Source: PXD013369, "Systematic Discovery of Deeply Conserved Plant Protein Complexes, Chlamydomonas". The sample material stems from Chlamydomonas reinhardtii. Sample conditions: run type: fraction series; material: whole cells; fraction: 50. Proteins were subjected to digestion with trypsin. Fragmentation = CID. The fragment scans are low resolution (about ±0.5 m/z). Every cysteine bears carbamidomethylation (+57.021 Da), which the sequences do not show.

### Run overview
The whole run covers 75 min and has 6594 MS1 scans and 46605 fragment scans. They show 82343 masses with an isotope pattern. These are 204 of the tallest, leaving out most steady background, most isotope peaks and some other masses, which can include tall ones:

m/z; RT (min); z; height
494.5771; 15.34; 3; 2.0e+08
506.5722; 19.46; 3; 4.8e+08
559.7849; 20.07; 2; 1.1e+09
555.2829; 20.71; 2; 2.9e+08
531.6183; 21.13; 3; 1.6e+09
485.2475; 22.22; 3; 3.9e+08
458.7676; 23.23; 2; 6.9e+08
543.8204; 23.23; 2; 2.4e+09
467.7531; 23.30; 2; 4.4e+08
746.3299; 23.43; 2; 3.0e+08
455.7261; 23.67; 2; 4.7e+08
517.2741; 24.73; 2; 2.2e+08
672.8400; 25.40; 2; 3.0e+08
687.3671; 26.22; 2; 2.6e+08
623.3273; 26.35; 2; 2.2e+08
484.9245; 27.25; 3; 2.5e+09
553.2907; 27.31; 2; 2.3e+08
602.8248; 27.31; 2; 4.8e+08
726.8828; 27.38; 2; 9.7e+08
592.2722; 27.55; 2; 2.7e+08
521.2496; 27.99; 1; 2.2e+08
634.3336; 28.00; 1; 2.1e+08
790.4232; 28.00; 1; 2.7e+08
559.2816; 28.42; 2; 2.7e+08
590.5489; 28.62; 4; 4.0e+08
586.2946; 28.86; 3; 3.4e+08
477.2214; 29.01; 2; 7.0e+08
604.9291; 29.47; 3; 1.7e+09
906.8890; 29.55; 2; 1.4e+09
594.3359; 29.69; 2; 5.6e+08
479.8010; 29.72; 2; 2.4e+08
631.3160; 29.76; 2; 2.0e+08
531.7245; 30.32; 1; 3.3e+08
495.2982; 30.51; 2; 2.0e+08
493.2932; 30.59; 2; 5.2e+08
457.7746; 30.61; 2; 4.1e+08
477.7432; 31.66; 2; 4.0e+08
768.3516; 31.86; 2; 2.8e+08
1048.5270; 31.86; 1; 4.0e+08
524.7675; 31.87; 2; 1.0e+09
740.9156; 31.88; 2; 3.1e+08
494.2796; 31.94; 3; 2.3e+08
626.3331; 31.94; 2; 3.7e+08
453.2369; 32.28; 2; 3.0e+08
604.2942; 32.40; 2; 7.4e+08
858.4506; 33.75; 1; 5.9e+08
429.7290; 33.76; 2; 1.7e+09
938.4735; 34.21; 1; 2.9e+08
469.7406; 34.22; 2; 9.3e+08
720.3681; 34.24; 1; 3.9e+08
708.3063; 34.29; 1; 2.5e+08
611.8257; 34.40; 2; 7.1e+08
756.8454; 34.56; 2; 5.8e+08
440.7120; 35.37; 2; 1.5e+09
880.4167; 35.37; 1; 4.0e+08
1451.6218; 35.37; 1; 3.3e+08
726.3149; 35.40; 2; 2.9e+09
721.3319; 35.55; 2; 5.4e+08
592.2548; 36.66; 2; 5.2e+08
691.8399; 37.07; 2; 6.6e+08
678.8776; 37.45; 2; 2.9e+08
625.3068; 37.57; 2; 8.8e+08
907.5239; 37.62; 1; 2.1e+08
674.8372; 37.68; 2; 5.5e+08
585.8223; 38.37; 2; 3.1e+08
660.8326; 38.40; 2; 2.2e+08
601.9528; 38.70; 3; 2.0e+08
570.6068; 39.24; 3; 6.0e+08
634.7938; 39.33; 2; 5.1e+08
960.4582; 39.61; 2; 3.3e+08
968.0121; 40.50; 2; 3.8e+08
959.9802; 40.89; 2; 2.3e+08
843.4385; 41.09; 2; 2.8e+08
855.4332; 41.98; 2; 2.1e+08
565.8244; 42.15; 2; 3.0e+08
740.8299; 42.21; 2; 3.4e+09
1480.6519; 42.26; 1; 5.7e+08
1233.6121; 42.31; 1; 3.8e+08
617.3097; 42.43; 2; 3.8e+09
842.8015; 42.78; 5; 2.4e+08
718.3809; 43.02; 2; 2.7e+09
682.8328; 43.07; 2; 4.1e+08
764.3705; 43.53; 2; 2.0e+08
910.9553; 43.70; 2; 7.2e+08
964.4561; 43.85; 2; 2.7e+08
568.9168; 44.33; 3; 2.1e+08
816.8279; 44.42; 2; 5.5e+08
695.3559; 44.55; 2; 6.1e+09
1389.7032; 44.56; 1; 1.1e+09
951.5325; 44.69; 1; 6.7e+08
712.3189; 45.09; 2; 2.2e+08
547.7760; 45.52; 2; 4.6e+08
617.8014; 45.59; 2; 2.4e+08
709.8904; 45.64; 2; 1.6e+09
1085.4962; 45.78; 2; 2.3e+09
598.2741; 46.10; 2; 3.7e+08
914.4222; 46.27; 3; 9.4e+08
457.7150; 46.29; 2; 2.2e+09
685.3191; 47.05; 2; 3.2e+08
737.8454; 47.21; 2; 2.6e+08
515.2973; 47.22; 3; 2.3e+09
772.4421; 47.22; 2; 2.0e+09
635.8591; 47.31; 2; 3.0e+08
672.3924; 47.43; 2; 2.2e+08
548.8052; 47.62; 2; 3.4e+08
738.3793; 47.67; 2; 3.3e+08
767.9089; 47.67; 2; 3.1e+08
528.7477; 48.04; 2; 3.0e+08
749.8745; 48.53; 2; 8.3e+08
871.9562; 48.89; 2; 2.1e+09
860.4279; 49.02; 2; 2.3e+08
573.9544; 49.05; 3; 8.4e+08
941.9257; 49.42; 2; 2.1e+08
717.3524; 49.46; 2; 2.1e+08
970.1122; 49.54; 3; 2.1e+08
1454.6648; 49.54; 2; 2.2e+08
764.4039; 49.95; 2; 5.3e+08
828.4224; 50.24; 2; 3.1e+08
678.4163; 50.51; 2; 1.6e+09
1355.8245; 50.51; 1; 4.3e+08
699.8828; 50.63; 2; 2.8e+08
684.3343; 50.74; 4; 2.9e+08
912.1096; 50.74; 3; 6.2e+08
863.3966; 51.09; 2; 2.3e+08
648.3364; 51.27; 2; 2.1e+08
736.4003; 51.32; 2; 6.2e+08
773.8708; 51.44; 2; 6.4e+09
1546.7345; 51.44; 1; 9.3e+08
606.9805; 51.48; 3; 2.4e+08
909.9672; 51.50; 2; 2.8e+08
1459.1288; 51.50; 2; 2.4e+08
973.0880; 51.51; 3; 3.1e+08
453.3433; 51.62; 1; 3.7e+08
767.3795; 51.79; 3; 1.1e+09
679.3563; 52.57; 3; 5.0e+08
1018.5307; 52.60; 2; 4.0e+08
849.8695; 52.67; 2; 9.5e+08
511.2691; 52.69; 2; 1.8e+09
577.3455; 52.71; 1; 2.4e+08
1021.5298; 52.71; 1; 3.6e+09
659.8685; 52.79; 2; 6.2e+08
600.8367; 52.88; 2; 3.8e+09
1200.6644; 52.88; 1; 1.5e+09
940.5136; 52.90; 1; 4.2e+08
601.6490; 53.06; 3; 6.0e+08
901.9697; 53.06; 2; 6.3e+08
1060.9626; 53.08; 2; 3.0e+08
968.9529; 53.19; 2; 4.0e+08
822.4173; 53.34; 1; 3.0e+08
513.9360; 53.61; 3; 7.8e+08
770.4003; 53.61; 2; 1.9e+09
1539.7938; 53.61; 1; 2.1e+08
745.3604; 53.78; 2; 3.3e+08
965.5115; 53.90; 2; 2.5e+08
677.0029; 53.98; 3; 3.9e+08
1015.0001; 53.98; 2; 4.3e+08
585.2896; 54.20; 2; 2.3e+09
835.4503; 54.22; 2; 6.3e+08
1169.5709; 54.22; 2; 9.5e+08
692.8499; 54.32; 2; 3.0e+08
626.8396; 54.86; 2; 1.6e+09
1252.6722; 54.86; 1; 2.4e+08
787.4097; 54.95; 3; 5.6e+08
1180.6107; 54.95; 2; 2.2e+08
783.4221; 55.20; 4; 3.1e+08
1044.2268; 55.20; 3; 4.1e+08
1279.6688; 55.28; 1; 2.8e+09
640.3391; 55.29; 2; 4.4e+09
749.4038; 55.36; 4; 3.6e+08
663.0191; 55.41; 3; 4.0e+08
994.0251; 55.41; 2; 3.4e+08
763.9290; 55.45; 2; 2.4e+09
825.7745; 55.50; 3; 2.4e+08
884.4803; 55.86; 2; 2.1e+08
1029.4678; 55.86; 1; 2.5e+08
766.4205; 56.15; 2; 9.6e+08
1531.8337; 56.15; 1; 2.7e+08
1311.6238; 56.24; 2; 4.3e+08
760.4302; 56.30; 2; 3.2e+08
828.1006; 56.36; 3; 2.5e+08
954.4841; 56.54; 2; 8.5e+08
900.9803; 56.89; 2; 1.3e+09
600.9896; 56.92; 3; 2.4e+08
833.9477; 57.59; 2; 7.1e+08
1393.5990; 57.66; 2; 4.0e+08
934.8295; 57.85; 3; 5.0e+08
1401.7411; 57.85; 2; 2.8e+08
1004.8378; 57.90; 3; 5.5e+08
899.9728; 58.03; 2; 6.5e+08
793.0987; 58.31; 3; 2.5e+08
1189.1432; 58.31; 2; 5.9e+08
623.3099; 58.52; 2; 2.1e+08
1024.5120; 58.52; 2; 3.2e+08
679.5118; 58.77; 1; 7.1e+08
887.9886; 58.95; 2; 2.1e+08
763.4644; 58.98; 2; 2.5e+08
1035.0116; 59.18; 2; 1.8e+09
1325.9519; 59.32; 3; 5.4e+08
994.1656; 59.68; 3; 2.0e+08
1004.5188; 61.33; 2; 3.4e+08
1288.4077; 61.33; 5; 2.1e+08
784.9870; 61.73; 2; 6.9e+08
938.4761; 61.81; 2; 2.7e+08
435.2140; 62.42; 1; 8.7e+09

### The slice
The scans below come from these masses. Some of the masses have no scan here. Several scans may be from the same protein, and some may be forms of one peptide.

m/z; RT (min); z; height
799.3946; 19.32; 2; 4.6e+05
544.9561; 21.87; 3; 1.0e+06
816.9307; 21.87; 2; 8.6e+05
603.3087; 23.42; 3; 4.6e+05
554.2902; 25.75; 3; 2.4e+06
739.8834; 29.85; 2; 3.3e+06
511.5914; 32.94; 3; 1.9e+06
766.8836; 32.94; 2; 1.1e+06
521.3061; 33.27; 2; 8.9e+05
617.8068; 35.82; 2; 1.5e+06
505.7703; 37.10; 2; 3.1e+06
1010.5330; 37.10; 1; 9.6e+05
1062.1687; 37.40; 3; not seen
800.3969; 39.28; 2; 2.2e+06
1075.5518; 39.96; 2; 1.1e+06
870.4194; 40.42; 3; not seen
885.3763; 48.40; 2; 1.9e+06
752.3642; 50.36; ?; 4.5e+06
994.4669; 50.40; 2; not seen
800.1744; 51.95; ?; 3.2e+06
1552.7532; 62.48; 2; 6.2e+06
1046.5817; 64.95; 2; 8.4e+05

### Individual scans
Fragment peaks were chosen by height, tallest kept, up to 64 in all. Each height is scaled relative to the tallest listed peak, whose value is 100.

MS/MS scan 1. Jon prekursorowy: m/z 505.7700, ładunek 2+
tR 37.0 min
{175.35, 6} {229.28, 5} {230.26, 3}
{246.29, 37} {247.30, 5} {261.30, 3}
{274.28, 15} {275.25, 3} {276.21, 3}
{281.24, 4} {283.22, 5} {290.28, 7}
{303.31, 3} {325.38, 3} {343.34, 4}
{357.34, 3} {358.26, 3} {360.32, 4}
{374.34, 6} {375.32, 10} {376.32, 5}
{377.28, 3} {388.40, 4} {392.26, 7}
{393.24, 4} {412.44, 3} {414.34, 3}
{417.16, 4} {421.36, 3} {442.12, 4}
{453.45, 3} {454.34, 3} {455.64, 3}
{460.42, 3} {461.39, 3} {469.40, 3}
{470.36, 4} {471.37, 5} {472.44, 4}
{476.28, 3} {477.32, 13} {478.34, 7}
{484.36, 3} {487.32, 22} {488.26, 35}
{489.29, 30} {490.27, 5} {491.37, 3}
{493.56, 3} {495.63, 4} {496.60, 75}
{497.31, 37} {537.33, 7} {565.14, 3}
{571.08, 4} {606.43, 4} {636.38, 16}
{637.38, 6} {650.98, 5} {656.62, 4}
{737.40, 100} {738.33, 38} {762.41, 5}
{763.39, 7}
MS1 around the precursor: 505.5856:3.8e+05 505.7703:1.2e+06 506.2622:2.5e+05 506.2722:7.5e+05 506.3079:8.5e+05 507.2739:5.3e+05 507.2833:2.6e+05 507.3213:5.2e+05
Interpreted peaks: 489.29 [y5], 636.38 [y6], 737.40 [y7], 274.28 [b2], 375.32 [b3], 471.37 [y5-18], 246.29 [a2], 496.60 [p-18^2], 490.27 [y5 isotope], 637.38 [y6 isotope], 738.33 [y7 isotope]
Sequence: CITFTGIAK, 85%
Protein: NAD-dependent epimerase/dehydratase domain-containing protein (CHLRE_10g440050v5, A8IIK4)

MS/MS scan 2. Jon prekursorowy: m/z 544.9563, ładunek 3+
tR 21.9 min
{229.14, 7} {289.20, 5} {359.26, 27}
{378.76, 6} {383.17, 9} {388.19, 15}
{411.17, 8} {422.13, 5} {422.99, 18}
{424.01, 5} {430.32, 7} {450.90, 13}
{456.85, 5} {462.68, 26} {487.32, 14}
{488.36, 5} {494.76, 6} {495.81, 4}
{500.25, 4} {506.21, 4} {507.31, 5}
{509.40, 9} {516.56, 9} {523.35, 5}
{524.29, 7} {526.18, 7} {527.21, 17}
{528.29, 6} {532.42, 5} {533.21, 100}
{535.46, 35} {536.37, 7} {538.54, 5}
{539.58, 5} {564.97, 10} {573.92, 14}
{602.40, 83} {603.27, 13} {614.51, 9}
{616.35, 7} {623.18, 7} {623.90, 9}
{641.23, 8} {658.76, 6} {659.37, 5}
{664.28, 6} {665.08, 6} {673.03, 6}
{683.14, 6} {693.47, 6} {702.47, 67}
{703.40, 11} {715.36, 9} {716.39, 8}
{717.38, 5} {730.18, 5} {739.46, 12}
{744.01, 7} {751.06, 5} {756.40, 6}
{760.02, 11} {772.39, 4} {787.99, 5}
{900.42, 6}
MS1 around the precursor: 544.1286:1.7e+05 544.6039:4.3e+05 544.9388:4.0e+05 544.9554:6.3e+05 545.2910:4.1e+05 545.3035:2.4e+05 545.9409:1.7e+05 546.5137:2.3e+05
Interpreted peaks: 289.20 [y2], 388.19 [y3], 487.32 [y4], 616.35 [y5], 359.26 [y6^2], 516.56 [y10^2], 602.40 [b6], 715.36 [b7], 772.39 [b8], 430.32 [b9^2], 509.40 [b11^2], 573.92 [b12^2], 673.03 [b14^2], 756.40 [y7-18], 564.97 [b12-18^2], 614.51 [b13-18^2], 488.36 [y4 isotope], 603.27 [b6 isotope]
Sequence: KVESSALGSGTEVVNR, 99%
Protein: EF-hand domain-containing protein (CHLRE_17g718900v5, A0A2K3CQ62)

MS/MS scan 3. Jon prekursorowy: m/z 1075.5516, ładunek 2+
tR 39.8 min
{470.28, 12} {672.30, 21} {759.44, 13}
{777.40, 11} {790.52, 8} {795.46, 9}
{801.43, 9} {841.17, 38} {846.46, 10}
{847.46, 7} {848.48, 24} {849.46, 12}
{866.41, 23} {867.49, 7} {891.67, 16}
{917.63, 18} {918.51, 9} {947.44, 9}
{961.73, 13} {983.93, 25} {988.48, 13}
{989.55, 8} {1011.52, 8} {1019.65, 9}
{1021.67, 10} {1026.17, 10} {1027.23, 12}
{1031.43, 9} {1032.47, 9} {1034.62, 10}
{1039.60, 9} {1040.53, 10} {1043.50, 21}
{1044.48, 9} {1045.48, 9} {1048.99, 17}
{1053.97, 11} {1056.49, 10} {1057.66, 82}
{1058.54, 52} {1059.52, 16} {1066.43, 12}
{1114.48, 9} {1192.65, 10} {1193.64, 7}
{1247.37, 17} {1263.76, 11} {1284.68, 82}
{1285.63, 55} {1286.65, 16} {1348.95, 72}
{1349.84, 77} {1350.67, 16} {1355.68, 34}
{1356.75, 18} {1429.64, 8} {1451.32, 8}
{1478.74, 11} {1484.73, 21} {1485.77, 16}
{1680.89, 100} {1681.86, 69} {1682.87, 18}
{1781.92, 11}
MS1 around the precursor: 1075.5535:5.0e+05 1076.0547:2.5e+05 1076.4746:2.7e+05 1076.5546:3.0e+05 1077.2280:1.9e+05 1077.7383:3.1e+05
Interpreted peaks: 672.30 [y6], 759.44 [y7], 846.46 [y8], 988.48 [y10], 1284.68 [y13], 1355.68 [y14], 1484.73 [y15], 1680.89 [y17], 841.17 [y17^2], 1781.92 [y18], 891.67 [y18^2], 470.28 [b5], 795.46 [b8], 866.41 [b9], 1034.62 [b11], 1478.74 [b16], 777.40 [b8-18], 848.48 [b9-18], 1066.43 [p-18^2], 849.46 [b9-18 isotope], 867.49 [b9 isotope], 989.55 [y10 isotope], 1285.63 [y13 isotope], 1356.75 [y14 isotope], 1485.77 [y15 isotope], 1681.86 [y17 isotope]
Sequence: SPLATPVEAPAQAASSPEAEVK, 99%
Protein: DUF7798 domain-containing protein (CHLRE_06g302850v5, A0A2K3DR72)

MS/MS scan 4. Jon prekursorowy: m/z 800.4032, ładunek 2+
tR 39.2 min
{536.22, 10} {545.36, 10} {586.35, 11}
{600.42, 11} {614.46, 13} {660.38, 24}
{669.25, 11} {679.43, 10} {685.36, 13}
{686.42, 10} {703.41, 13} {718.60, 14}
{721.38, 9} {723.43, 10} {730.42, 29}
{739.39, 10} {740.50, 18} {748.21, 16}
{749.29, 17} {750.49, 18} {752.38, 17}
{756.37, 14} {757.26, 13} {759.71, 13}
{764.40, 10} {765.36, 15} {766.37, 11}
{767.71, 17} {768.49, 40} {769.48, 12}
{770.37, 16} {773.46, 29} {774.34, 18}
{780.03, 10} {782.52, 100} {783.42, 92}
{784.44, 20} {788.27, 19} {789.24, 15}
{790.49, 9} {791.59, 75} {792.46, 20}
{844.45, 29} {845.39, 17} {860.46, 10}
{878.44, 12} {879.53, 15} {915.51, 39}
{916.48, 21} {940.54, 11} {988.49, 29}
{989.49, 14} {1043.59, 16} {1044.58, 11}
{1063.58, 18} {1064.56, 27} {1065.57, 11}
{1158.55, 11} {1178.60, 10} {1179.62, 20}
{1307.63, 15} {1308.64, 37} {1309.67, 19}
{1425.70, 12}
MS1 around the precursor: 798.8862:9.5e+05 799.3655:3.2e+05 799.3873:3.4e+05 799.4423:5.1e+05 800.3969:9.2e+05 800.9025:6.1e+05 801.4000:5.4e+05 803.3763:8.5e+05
Interpreted peaks: 545.36 [y5], 660.38 [y6], 773.46 [y7], 844.45 [y8], 915.51 [y9], 1043.59 [y10], 586.35 [y11^2], 679.43 [y13^2], 685.36 [b6], 756.37 [b7], 940.54 [b9], 1425.70 [b14], 739.39 [b7-17], 791.59 [p-18^2], 774.34 [y7 isotope], 845.39 [y8 isotope], 916.48 [y9 isotope], 1044.58 [y10 isotope]
Sequence: LEADQQAALDEAVAR, 99%
Protein: DUF7798 domain-containing protein (CHLRE_06g302850v5, A0A2K3DR72)

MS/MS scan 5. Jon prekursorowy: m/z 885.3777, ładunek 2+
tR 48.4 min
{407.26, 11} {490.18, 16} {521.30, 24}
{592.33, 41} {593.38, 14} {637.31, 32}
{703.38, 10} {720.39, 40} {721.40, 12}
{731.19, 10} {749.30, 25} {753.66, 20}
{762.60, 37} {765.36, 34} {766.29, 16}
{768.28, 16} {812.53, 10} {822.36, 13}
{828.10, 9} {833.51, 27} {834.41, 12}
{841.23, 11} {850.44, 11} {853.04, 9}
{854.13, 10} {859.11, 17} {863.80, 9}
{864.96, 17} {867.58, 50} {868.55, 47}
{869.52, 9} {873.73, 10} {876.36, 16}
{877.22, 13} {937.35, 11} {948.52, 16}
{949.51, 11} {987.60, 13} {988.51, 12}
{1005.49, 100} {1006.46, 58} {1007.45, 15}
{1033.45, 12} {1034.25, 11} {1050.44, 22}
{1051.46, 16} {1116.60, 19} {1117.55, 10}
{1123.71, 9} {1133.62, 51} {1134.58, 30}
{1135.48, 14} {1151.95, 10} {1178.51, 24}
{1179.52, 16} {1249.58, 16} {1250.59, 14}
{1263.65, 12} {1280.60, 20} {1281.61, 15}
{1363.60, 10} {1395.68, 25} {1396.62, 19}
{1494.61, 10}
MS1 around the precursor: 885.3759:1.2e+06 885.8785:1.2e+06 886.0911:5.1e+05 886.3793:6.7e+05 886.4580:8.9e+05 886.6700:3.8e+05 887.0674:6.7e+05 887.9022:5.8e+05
Interpreted peaks: 407.26 [y3], 521.30 [y4], 592.33 [y5], 720.39 [y6], 833.51 [y7], 948.52 [y8], 1005.49 [y9], 1133.62 [y10], 1280.60 [y11], 1395.68 [y12], 762.60 [y13^2], 828.10 [y14^2], 490.18 [b4], 637.31 [b5], 765.36 [b6], 822.36 [b7], 937.35 [b8], 1050.44 [b9], 1178.51 [b10], 1249.58 [b11], 1363.60 [b12], 1494.61 [b13], 703.38 [y6-17], 1263.65 [y11-17], 1033.45 [b9-17], 876.36 [p-18^2], 593.38 [y5 isotope], 721.40 [y6 isotope], 766.29 [b6 isotope], 834.41 [y7 isotope], 949.51 [y8 isotope], 1006.46 [y9 isotope], 1051.46 [b9 isotope], 1134.58 [y10 isotope], 1179.52 [b10 isotope], 1250.59 [b11 isotope], 1281.61 [y11 isotope], 1396.62 [y12 isotope]
Sequence: DMQDFQGDLQANMEK, 99%
Protein: EF-hand domain-containing protein (CHLRE_17g718900v5, A0A2K3CQ62)

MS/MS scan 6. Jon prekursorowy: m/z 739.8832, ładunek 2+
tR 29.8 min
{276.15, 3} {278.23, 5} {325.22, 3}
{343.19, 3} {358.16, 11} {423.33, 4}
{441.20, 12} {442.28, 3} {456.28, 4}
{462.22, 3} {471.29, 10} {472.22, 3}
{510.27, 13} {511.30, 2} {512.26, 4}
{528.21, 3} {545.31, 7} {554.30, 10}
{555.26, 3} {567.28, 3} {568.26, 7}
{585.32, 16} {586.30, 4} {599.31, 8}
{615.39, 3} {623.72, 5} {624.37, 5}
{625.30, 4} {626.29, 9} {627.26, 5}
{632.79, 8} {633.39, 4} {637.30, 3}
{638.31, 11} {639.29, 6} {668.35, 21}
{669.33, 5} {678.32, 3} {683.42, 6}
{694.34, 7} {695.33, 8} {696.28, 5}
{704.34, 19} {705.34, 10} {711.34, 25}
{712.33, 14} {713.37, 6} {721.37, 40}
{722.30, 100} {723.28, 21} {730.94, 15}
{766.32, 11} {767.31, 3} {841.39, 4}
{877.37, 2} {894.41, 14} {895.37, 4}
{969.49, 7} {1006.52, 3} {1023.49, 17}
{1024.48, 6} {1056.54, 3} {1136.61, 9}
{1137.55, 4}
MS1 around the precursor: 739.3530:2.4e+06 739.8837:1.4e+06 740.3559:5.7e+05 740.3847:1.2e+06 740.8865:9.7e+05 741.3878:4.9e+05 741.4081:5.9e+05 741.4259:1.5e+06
Interpreted peaks: 276.15 [y2], 423.33 [y3], 510.27 [y4], 638.31 [y5], 766.32 [y6], 894.41 [y7], 1023.49 [y8], 512.26 [y8^2], 1136.61 [y9], 632.79 [y10^2], 683.42 [y11^2], 343.19 [b3], 456.28 [b4], 585.32 [b5], 713.37 [b6], 841.39 [b7], 969.49 [b8], 1056.54 [b9], 877.37 [y7-17], 1006.52 [y8-17], 325.22 [b3-18], 567.28 [b5-18], 568.26 [b5-17], 695.33 [b6-18], 730.94 [p-18^2], 511.30 [y4 isotope], 586.30 [b5 isotope], 639.29 [y5 isotope], 767.31 [y6 isotope], 895.37 [y7 isotope], 1024.48 [y8 isotope], 1137.55 [y9 isotope]
Sequence: ITQLEQQQSFTR, 99%
Protein: EF-hand domain-containing protein (CHLRE_17g718900v5, A0A2K3CQ62)

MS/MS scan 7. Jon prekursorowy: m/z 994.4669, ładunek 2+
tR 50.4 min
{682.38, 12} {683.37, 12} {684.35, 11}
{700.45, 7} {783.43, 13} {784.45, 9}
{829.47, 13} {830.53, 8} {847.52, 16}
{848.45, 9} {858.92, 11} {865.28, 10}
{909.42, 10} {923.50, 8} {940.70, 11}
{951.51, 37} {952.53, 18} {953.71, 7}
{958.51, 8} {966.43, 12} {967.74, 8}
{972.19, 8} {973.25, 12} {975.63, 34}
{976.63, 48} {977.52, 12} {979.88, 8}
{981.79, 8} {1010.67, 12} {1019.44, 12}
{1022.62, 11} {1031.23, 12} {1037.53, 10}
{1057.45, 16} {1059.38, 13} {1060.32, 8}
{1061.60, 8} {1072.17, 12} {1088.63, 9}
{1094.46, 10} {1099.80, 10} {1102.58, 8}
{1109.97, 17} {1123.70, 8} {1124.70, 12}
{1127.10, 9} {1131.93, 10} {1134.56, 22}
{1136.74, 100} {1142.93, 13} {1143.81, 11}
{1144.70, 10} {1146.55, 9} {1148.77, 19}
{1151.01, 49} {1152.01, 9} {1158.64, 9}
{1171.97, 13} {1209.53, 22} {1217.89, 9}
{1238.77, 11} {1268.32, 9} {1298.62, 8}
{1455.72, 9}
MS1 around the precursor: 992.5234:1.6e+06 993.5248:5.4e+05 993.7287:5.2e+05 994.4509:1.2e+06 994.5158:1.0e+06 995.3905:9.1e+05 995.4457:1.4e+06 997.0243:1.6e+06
Interpreted peaks: 951.51 [y8], 1022.62 [y9], 1123.70 [y10], 1238.77 [y11], 1455.72 [y13], 858.92 [y15^2], 909.42 [y16^2], 865.28 [b8], 966.43 [b9], 1037.53 [b10], 1134.56 [b11], 1019.44 [b10-18], 952.53 [y8 isotope]
Sequence: VATTCGCDTAPYQLVFGK, 90%
Protein: Pherophorin domain-containing protein (CHLRE_16g648451v5, A0A2K3CSR8)

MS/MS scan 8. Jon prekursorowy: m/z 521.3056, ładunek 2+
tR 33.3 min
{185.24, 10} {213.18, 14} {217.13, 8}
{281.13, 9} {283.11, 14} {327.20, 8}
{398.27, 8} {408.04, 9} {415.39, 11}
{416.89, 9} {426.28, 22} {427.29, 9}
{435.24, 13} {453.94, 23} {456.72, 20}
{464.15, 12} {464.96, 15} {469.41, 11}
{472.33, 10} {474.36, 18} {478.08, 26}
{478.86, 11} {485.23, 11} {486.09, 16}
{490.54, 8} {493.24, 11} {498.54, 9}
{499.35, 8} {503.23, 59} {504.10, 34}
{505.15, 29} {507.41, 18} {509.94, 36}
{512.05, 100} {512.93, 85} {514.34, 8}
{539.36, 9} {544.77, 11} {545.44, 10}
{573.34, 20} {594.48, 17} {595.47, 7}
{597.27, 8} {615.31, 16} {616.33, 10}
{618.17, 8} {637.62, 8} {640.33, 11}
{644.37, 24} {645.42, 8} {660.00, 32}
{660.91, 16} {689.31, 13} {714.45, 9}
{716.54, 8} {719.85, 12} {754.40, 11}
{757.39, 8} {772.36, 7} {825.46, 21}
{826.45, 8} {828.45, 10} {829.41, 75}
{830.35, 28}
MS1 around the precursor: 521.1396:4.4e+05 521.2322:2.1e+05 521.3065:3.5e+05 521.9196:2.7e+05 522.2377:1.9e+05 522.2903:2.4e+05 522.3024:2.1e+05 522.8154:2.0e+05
Interpreted peaks: 474.36 [y4], 573.34 [y5], 644.37 [y6], 772.36 [y7], 829.41 [y8], 415.39 [y8^2], 464.96 [y9^2], 213.18 [b2], 398.27 [b4], 754.40 [b8], 185.24 [a2], 512.05 [p-18^2], 645.42 [y6 isotope], 830.35 [y8 isotope]
Sequence: LVGQAVDALR, 99%
Protein: EF-hand domain-containing protein (CHLRE_17g718900v5, A0A2K3CQ62)

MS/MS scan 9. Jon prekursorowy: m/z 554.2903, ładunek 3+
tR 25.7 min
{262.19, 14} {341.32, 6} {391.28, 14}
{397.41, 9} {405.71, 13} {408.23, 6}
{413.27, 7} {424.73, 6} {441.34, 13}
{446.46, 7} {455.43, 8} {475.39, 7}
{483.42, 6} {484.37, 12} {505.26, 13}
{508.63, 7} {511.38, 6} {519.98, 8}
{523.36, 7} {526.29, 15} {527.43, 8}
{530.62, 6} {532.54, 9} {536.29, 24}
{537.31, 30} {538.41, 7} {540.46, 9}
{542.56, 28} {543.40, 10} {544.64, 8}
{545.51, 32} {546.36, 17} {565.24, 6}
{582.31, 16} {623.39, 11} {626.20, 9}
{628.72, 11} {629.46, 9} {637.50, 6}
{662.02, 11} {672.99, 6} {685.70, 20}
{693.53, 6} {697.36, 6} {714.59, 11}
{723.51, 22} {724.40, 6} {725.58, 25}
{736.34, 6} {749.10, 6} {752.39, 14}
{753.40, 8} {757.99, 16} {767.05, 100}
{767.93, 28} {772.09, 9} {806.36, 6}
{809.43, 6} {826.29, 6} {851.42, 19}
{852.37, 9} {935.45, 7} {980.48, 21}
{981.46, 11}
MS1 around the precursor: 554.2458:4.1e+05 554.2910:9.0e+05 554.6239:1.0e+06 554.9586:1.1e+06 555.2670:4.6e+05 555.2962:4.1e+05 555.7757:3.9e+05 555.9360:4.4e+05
Interpreted peaks: 623.39 [y5], 752.39 [y6], 851.42 [y7], 980.48 [y8], 540.46 [y9^2], 672.99 [y12^2], 723.51 [y13^2], 767.05 [y14^2], 582.31 [b6], 341.32 [b7^2], 405.71 [b8^2], 455.43 [b9^2], 519.98 [b10^2], 693.53 [b13^2], 565.24 [b6-17], 757.99 [b14^2 or y14-18^2], 753.40 [y6 isotope], 852.37 [y7 isotope], 981.46 [y8 isotope]
Sequence: KSTAGHVEVEAYLEK, 99%
Protein: NAD-dependent epimerase/dehydratase domain-containing protein (CHLRE_10g440050v5, A8IIK4)

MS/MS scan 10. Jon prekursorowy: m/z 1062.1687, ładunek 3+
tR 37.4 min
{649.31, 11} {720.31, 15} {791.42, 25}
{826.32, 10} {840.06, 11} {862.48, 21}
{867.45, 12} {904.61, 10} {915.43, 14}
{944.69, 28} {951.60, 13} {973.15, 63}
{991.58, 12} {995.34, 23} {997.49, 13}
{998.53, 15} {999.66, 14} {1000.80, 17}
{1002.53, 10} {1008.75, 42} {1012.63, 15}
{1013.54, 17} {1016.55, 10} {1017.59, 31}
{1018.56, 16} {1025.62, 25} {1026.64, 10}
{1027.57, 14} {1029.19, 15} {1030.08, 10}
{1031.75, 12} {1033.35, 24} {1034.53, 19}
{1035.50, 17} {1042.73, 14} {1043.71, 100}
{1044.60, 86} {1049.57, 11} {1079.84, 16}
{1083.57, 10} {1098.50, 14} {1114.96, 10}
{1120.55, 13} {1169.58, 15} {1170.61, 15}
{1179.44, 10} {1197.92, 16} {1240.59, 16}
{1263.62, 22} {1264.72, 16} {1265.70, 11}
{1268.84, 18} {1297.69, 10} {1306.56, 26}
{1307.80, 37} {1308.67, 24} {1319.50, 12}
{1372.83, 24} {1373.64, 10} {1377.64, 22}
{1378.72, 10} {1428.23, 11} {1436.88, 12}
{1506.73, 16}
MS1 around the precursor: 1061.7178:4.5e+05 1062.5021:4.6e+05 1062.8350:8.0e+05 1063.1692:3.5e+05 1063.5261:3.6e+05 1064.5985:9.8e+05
Interpreted peaks: 649.31 [y7], 720.31 [y8], 791.42 [y9], 862.48 [y10], 991.58 [y11], 1120.55 [y12], 1306.56 [y14], 1377.64 [y15], 1506.73 [y16], 867.45 [y18^2], 944.69 [y20^2], 973.15 [y21^2], 1008.75 [y22^2], 1043.71 [y23^2], 1079.84 [y24^2], 1114.96 [y25^2], 1179.44 [y26^2], 1307.80 [y28^2], 1372.83 [y29^2], 1436.88 [y30^2], 1027.57 [b9], 1098.50 [b10], 1169.58 [b11], 1240.59 [b12], 1297.69 [b13], 840.06 [b17^2], 904.61 [b18^2], 1268.84 [b26^2], 1378.72 [y15 isotope]
Sequence: IAQQEEEQAAAAGPGKVEAGEEEAAATEAGSGK, 99%
Protein: DUF7798 domain-containing protein (CHLRE_06g302850v5, A0A2K3DR72)

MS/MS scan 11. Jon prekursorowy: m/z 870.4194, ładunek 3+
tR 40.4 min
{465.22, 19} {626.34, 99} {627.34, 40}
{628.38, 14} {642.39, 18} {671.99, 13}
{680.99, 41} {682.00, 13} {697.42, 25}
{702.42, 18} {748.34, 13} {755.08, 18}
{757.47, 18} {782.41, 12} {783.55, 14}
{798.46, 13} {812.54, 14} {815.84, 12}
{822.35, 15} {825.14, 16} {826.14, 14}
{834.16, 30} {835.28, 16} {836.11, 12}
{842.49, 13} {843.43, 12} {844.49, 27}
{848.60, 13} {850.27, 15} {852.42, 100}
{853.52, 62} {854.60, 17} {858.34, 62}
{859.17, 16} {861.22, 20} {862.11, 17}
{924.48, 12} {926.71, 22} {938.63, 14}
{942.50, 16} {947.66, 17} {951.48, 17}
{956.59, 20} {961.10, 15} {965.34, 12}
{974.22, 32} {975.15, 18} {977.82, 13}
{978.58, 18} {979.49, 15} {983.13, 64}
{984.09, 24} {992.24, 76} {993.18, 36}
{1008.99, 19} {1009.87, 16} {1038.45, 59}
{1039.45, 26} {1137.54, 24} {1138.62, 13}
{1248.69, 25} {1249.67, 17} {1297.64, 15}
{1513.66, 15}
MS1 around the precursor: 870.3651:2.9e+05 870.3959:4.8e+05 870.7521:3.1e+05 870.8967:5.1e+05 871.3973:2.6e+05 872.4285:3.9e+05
Interpreted peaks: 626.34 [y5], 697.42 [y6], 798.46 [y7], 942.50 [y9], 680.99 [y13^2], 1248.69 [b12], 755.08 [b14^2], 783.55 [b15^2], 834.16 [b16^2], 956.59 [b19^2], 992.24 [b20^2], 924.48 [y9-18], 825.14 [b16-18^2], 947.66 [b19-18^2], 983.13 [b20-18^2], 702.42 [a6], 627.34 [y5 isotope], 1249.67 [b12 isotope]
Sequence: LEARPYGDTGSTPYGTGSTAPPAWR selected as M+1, 90%
Protein: Pherophorin domain-containing protein (CHLRE_16g648451v5, A0A2K3CSR8)

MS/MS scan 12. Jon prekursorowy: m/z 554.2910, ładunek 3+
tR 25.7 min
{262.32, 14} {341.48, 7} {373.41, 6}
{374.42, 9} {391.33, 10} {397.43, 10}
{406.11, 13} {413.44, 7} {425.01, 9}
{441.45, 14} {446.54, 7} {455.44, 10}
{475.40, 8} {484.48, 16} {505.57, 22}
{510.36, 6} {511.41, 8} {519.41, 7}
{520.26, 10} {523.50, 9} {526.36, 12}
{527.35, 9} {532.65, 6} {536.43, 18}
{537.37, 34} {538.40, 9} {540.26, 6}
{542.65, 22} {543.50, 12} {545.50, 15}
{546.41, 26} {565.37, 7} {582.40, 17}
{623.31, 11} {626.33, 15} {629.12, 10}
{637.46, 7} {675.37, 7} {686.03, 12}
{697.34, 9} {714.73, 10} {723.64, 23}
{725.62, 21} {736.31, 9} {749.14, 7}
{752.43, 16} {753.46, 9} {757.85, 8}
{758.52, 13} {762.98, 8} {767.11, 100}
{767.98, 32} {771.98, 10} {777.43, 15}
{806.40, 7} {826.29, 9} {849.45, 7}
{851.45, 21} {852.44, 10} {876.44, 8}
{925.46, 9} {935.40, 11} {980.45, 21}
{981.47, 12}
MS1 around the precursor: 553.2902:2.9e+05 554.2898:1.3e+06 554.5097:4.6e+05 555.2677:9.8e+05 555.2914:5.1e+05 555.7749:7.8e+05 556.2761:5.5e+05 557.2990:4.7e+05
Same precursor as scan 9 and at about the same time. Recurring here: that scan's b10^2, y5, y6, y7, y8, y9^2, y13^2 and y14^2.
Interpreted peaks: 623.31 [y5], 752.43 [y6], 851.45 [y7], 980.45 [y8], 540.26 [y9^2], 723.64 [y13^2], 767.11 [y14^2], 582.40 [b6], 455.44 [b9^2], 520.26 [b10^2], 565.37 [b6-17], 546.41 [b11-18^2], 753.46 [y6 isotope], 852.44 [y7 isotope], 981.47 [y8 isotope]
Sequence: KSTAGHVEVEAYLEK, 99%
Protein: NAD-dependent epimerase/dehydratase domain-containing protein (CHLRE_10g440050v5, A8IIK4)

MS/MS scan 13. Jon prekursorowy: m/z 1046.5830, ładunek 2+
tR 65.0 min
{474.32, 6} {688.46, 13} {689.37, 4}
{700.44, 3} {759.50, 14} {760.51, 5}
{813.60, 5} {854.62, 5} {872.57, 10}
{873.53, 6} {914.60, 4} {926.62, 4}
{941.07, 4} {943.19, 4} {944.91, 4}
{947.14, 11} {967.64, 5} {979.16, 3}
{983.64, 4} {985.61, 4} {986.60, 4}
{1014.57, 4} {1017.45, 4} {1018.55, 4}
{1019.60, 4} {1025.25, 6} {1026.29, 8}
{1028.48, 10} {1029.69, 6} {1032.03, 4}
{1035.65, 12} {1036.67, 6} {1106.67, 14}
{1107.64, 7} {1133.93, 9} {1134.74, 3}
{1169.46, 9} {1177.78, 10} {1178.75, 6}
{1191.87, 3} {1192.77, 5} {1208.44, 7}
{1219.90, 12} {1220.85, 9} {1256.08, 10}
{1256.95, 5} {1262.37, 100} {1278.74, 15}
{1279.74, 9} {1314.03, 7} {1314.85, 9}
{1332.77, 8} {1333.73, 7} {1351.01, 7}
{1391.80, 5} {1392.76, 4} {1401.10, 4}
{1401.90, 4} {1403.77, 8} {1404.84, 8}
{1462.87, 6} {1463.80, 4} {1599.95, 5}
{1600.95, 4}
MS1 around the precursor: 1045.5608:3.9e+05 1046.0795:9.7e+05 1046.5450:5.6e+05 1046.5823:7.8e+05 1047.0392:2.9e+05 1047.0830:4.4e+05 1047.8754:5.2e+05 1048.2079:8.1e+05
Interpreted peaks: 474.32 [y4], 688.46 [y6], 759.50 [y7], 872.57 [y8], 1035.65 [y9], 1106.67 [y10], 1177.78 [y11], 1278.74 [y12], 1391.80 [y13], 1462.87 [y14], 700.44 [b7], 813.60 [b8], 914.60 [b9], 985.61 [b10], 1332.77 [b13], 1403.77 [b14], 854.62 [y8-18], 1018.55 [y9-17], 967.64 [b10-18], 1314.85 [b13-18], 1599.95 [b16-18], 689.37 [y6 isotope], 760.51 [y7 isotope], 873.53 [y8 isotope], 1036.67 [y9 isotope], 1107.64 [y10 isotope], 1178.75 [y11 isotope], 1279.74 [y12 isotope], 1333.73 [b13 isotope], 1392.76 [y13 isotope], 1404.84 [b14 isotope], 1463.80 [y14 isotope], 1600.95 [b16-18 isotope]
Sequence: MVADLVAITAAYLATLDALR selected as M+1, 99%
Protein: DUF7798 domain-containing protein (CHLRE_06g302850v5, A0A2K3DR72)

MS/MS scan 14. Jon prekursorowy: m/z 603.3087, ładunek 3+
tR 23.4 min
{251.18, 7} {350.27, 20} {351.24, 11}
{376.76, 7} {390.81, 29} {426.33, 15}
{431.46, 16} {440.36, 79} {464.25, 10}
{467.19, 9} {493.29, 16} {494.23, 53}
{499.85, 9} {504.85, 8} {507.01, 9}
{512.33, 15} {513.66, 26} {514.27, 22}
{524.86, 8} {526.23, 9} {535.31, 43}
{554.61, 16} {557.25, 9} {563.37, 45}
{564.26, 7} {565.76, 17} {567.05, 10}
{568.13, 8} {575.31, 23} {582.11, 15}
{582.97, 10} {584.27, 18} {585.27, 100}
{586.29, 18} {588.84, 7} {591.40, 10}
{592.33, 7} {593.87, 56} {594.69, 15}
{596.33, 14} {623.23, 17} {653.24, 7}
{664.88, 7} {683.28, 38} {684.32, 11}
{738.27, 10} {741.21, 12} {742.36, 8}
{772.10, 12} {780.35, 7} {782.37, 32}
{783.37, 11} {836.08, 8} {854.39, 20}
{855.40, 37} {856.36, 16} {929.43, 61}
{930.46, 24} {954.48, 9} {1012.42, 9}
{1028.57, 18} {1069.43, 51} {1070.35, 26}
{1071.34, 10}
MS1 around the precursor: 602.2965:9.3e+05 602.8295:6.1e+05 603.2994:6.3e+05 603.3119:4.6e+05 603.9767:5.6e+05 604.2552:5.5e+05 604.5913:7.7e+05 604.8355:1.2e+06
Interpreted peaks: 683.28 [y7], 782.37 [y8], 929.43 [y9], 1028.57 [y10], 664.88 [y12^2], 772.10 [y14^2], 836.08 [y15^2], 780.35 [b6], 390.81 [b6^2], 440.36 [b7^2], 513.66 [b8^2], 563.37 [b9^2], 504.85 [b8-18^2], 596.33 [y6 or y11^2], 684.32 [y7 isotope], 783.37 [y8 isotope], 930.46 [y9 isotope]
Sequence: HKVDHYVFVSSAGAYK, 99%
Protein: NAD-dependent epimerase/dehydratase domain-containing protein (CHLRE_10g440050v5, A8IIK4)

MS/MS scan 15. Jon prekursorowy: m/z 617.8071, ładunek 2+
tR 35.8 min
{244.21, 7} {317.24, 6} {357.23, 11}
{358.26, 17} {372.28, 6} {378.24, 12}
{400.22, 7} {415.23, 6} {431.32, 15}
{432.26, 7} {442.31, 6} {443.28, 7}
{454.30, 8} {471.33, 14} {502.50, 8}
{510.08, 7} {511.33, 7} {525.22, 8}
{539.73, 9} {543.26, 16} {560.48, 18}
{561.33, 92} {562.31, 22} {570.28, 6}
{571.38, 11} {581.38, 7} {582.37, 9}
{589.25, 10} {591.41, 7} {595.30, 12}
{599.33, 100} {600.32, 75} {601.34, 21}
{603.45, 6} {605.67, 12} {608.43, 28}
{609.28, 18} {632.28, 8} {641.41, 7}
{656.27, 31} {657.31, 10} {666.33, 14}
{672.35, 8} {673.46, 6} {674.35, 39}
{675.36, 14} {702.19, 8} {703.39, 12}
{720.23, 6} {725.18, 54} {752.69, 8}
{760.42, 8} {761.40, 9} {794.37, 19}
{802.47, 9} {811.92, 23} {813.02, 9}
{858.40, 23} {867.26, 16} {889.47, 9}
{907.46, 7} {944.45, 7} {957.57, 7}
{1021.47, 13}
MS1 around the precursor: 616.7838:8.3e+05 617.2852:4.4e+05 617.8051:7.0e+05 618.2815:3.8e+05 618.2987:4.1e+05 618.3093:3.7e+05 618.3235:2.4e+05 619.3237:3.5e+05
Interpreted peaks: 317.24 [y3], 561.33 [y5], 802.47 [y7], 889.47 [y8], 510.08 [y9^2], 415.23 [b4-18], 543.26 [b5-18], 656.27 [b6-18], 674.35 [y6 or b6], 562.31 [y5 isotope]
Sequence: ESESQLPFAAR, 99%
Protein: EF-hand domain-containing protein (CHLRE_17g718900v5, A0A2K3CQ62)

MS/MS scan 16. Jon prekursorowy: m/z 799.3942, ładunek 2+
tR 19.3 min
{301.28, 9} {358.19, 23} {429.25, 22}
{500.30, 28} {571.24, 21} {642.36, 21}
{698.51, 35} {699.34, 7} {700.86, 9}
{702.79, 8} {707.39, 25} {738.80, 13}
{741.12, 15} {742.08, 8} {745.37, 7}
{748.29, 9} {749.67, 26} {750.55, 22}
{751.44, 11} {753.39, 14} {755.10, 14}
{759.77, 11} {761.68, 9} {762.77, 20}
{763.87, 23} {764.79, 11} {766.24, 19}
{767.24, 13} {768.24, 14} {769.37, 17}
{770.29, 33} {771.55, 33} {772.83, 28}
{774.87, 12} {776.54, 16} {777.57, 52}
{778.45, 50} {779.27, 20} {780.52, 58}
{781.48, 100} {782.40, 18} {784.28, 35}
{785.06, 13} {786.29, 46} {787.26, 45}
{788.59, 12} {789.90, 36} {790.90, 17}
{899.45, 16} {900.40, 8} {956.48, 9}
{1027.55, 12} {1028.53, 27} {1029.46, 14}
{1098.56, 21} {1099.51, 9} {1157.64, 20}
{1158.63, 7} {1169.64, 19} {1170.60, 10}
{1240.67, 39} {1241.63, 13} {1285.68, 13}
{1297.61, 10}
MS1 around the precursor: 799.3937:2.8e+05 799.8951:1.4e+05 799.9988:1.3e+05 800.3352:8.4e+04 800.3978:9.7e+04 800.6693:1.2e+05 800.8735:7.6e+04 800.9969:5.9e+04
Compared with scan 10, this peptide measures about 1586.71 Da lighter. The peaks in common include that scan's b9, b10, b11, b12 and b13.
Interpreted peaks: 301.28 [y3], 358.19 [y4], 429.25 [y5], 500.30 [y6], 571.24 [y7], 642.36 [y8], 770.29 [y9], 899.45 [y10], 1028.53 [y11], 1157.64 [y12], 1285.68 [y13], 707.39 [y14^2], 699.34 [b6], 956.48 [b8], 1027.55 [b9], 1098.56 [b10], 1169.64 [b11], 1240.67 [b12], 1297.61 [b13], 753.39 [y9-17], 698.51 [y14-18^2], 789.90 [p-18^2], 900.40 [y10 isotope], 1029.46 [y11 isotope], 1099.51 [b10 isotope], 1158.63 [y12 isotope], 1170.60 [b11 isotope], 1241.63 [b12 isotope]
Sequence: IAQQEEEQAAAAGPGK, 99%
Protein: DUF7798 domain-containing protein (CHLRE_06g302850v5, A0A2K3DR72)

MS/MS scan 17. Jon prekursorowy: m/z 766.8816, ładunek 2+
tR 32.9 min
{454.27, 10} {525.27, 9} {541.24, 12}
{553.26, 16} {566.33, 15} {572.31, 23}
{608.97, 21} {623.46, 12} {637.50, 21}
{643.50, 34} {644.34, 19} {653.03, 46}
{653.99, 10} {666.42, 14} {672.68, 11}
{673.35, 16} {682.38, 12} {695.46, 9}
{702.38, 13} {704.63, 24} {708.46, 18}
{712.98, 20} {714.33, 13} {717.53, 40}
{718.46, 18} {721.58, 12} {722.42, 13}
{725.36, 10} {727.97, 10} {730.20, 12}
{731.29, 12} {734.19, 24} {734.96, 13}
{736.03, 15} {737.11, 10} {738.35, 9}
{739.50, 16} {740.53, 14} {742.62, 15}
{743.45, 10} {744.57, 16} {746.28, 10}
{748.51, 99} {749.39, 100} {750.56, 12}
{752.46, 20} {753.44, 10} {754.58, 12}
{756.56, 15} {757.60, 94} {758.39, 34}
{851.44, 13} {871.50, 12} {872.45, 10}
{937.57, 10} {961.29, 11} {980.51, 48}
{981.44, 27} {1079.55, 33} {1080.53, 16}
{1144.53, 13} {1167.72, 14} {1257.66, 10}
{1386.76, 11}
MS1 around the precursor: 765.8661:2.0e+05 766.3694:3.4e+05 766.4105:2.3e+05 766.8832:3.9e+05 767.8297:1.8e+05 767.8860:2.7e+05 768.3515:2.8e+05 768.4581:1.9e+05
Against scan 9, this peptide measures about 128.10 Da lighter. The peaks in common include that scan's y5, y6, y7 and y8. Moved by the same mass, divided by the ion's charge: that scan's b6 to 454.27 (b5 here), y12^2 to 608.97 (y10^2 here).
Interpreted peaks: 623.46 [y5], 752.46 [y6], 851.44 [y7], 980.51 [y8], 1079.55 [y9], 608.97 [y10^2], 637.50 [y11^2], 454.27 [b5], 553.26 [b6], 682.38 [b7], 1144.53 [b11], 1257.66 [b12], 1386.76 [b13], 525.27 [a6], 757.60 [p-18^2], 753.44 [y6 isotope], 1080.53 [y9 isotope]
Sequence: STAGHVEVEAYLEK, 99%
Protein: NAD-dependent epimerase/dehydratase domain-containing protein (CHLRE_10g440050v5, A8IIK4)

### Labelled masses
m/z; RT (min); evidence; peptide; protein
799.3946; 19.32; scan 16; IAQQEEEQAAAAGPGK; DUF7798 domain-containing protein (A0A2K3DR72)
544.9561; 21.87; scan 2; KVESSALGSGTEVVNR; EF-hand domain-containing protein (A0A2K3CQ62)
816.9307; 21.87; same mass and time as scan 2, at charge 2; KVESSALGSGTEVVNR; EF-hand domain-containing protein (A0A2K3CQ62)
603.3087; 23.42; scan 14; HKVDHYVFVSSAGAYK; NAD-dependent epimerase/dehydratase domain-containing protein (A8IIK4)
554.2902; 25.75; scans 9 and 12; KSTAGHVEVEAYLEK; NAD-dependent epimerase/dehydratase domain-containing protein (A8IIK4)
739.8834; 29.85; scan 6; ITQLEQQQSFTR; EF-hand domain-containing protein (A0A2K3CQ62)
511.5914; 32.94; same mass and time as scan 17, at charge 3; STAGHVEVEAYLEK; NAD-dependent epimerase/dehydratase domain-containing protein (A8IIK4)
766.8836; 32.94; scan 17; STAGHVEVEAYLEK; NAD-dependent epimerase/dehydratase domain-containing protein (A8IIK4)
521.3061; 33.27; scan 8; LVGQAVDALR; EF-hand domain-containing protein (A0A2K3CQ62)
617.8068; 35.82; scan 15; ESESQLPFAAR; EF-hand domain-containing protein (A0A2K3CQ62)
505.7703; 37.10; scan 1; CITFTGIAK; NAD-dependent epimerase/dehydratase domain-containing protein (A8IIK4)
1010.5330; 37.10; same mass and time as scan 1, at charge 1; CITFTGIAK; NAD-dependent epimerase/dehydratase domain-containing protein (A8IIK4)
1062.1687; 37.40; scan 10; IAQQEEEQAAAAGPGKVEAGEEEAAATEAGSGK; DUF7798 domain-containing protein (A0A2K3DR72)
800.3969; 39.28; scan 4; LEADQQAALDEAVAR; DUF7798 domain-containing protein (A0A2K3DR72)
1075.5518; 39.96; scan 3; SPLATPVEAPAQAASSPEAEVK; DUF7798 domain-containing protein (A0A2K3DR72)
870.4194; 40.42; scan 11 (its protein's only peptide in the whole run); LEARPYGDTGSTPYGTGSTAPPAWR selected as M+1; Pherophorin domain-containing protein (A0A2K3CSR8) (rests on one peptide)
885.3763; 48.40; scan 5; DMQDFQGDLQANMEK; EF-hand domain-containing protein (A0A2K3CQ62)
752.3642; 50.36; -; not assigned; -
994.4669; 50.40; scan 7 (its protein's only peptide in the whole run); VATTCGCDTAPYQLVFGK; Pherophorin domain-containing protein (A0A2K3CSR8) (rests on one peptide)
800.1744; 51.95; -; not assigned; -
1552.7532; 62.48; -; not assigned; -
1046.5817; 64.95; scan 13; MVADLVAITAAYLATLDALR selected as M+1; DUF7798 domain-containing protein (A0A2K3DR72)

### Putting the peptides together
- Scans 1, 9, 12, 14 and 17: 4 peptides of NAD-dependent epimerase/dehydratase domain-containing protein (CHLRE_10g440050v5, A8IIK4). These scans cover residues 130-145, 160-174 and 253-261 of its 439 residues.
- Scans 2, 5, 6, 8 and 15: 5 peptides of EF-hand domain-containing protein (CHLRE_17g718900v5, A0A2K3CQ62). These scans cover residues 113-122, 417-428, 763-778, 814-828 and 1045-1055 of its 1155 residues.
- Scans 3, 4, 10, 13 and 16: 5 peptides of DUF7798 domain-containing protein (CHLRE_06g302850v5, A0A2K3DR72). These scans cover residues 72-93, 520-534, 741-760 and 862-894 of its 947 residues.
- Scans 7 and 11: 2 peptides of Pherophorin domain-containing protein (CHLRE_16g648451v5, A0A2K3CSR8). These scans cover residues 558-582 and 1963-1980 of its 2141 residues.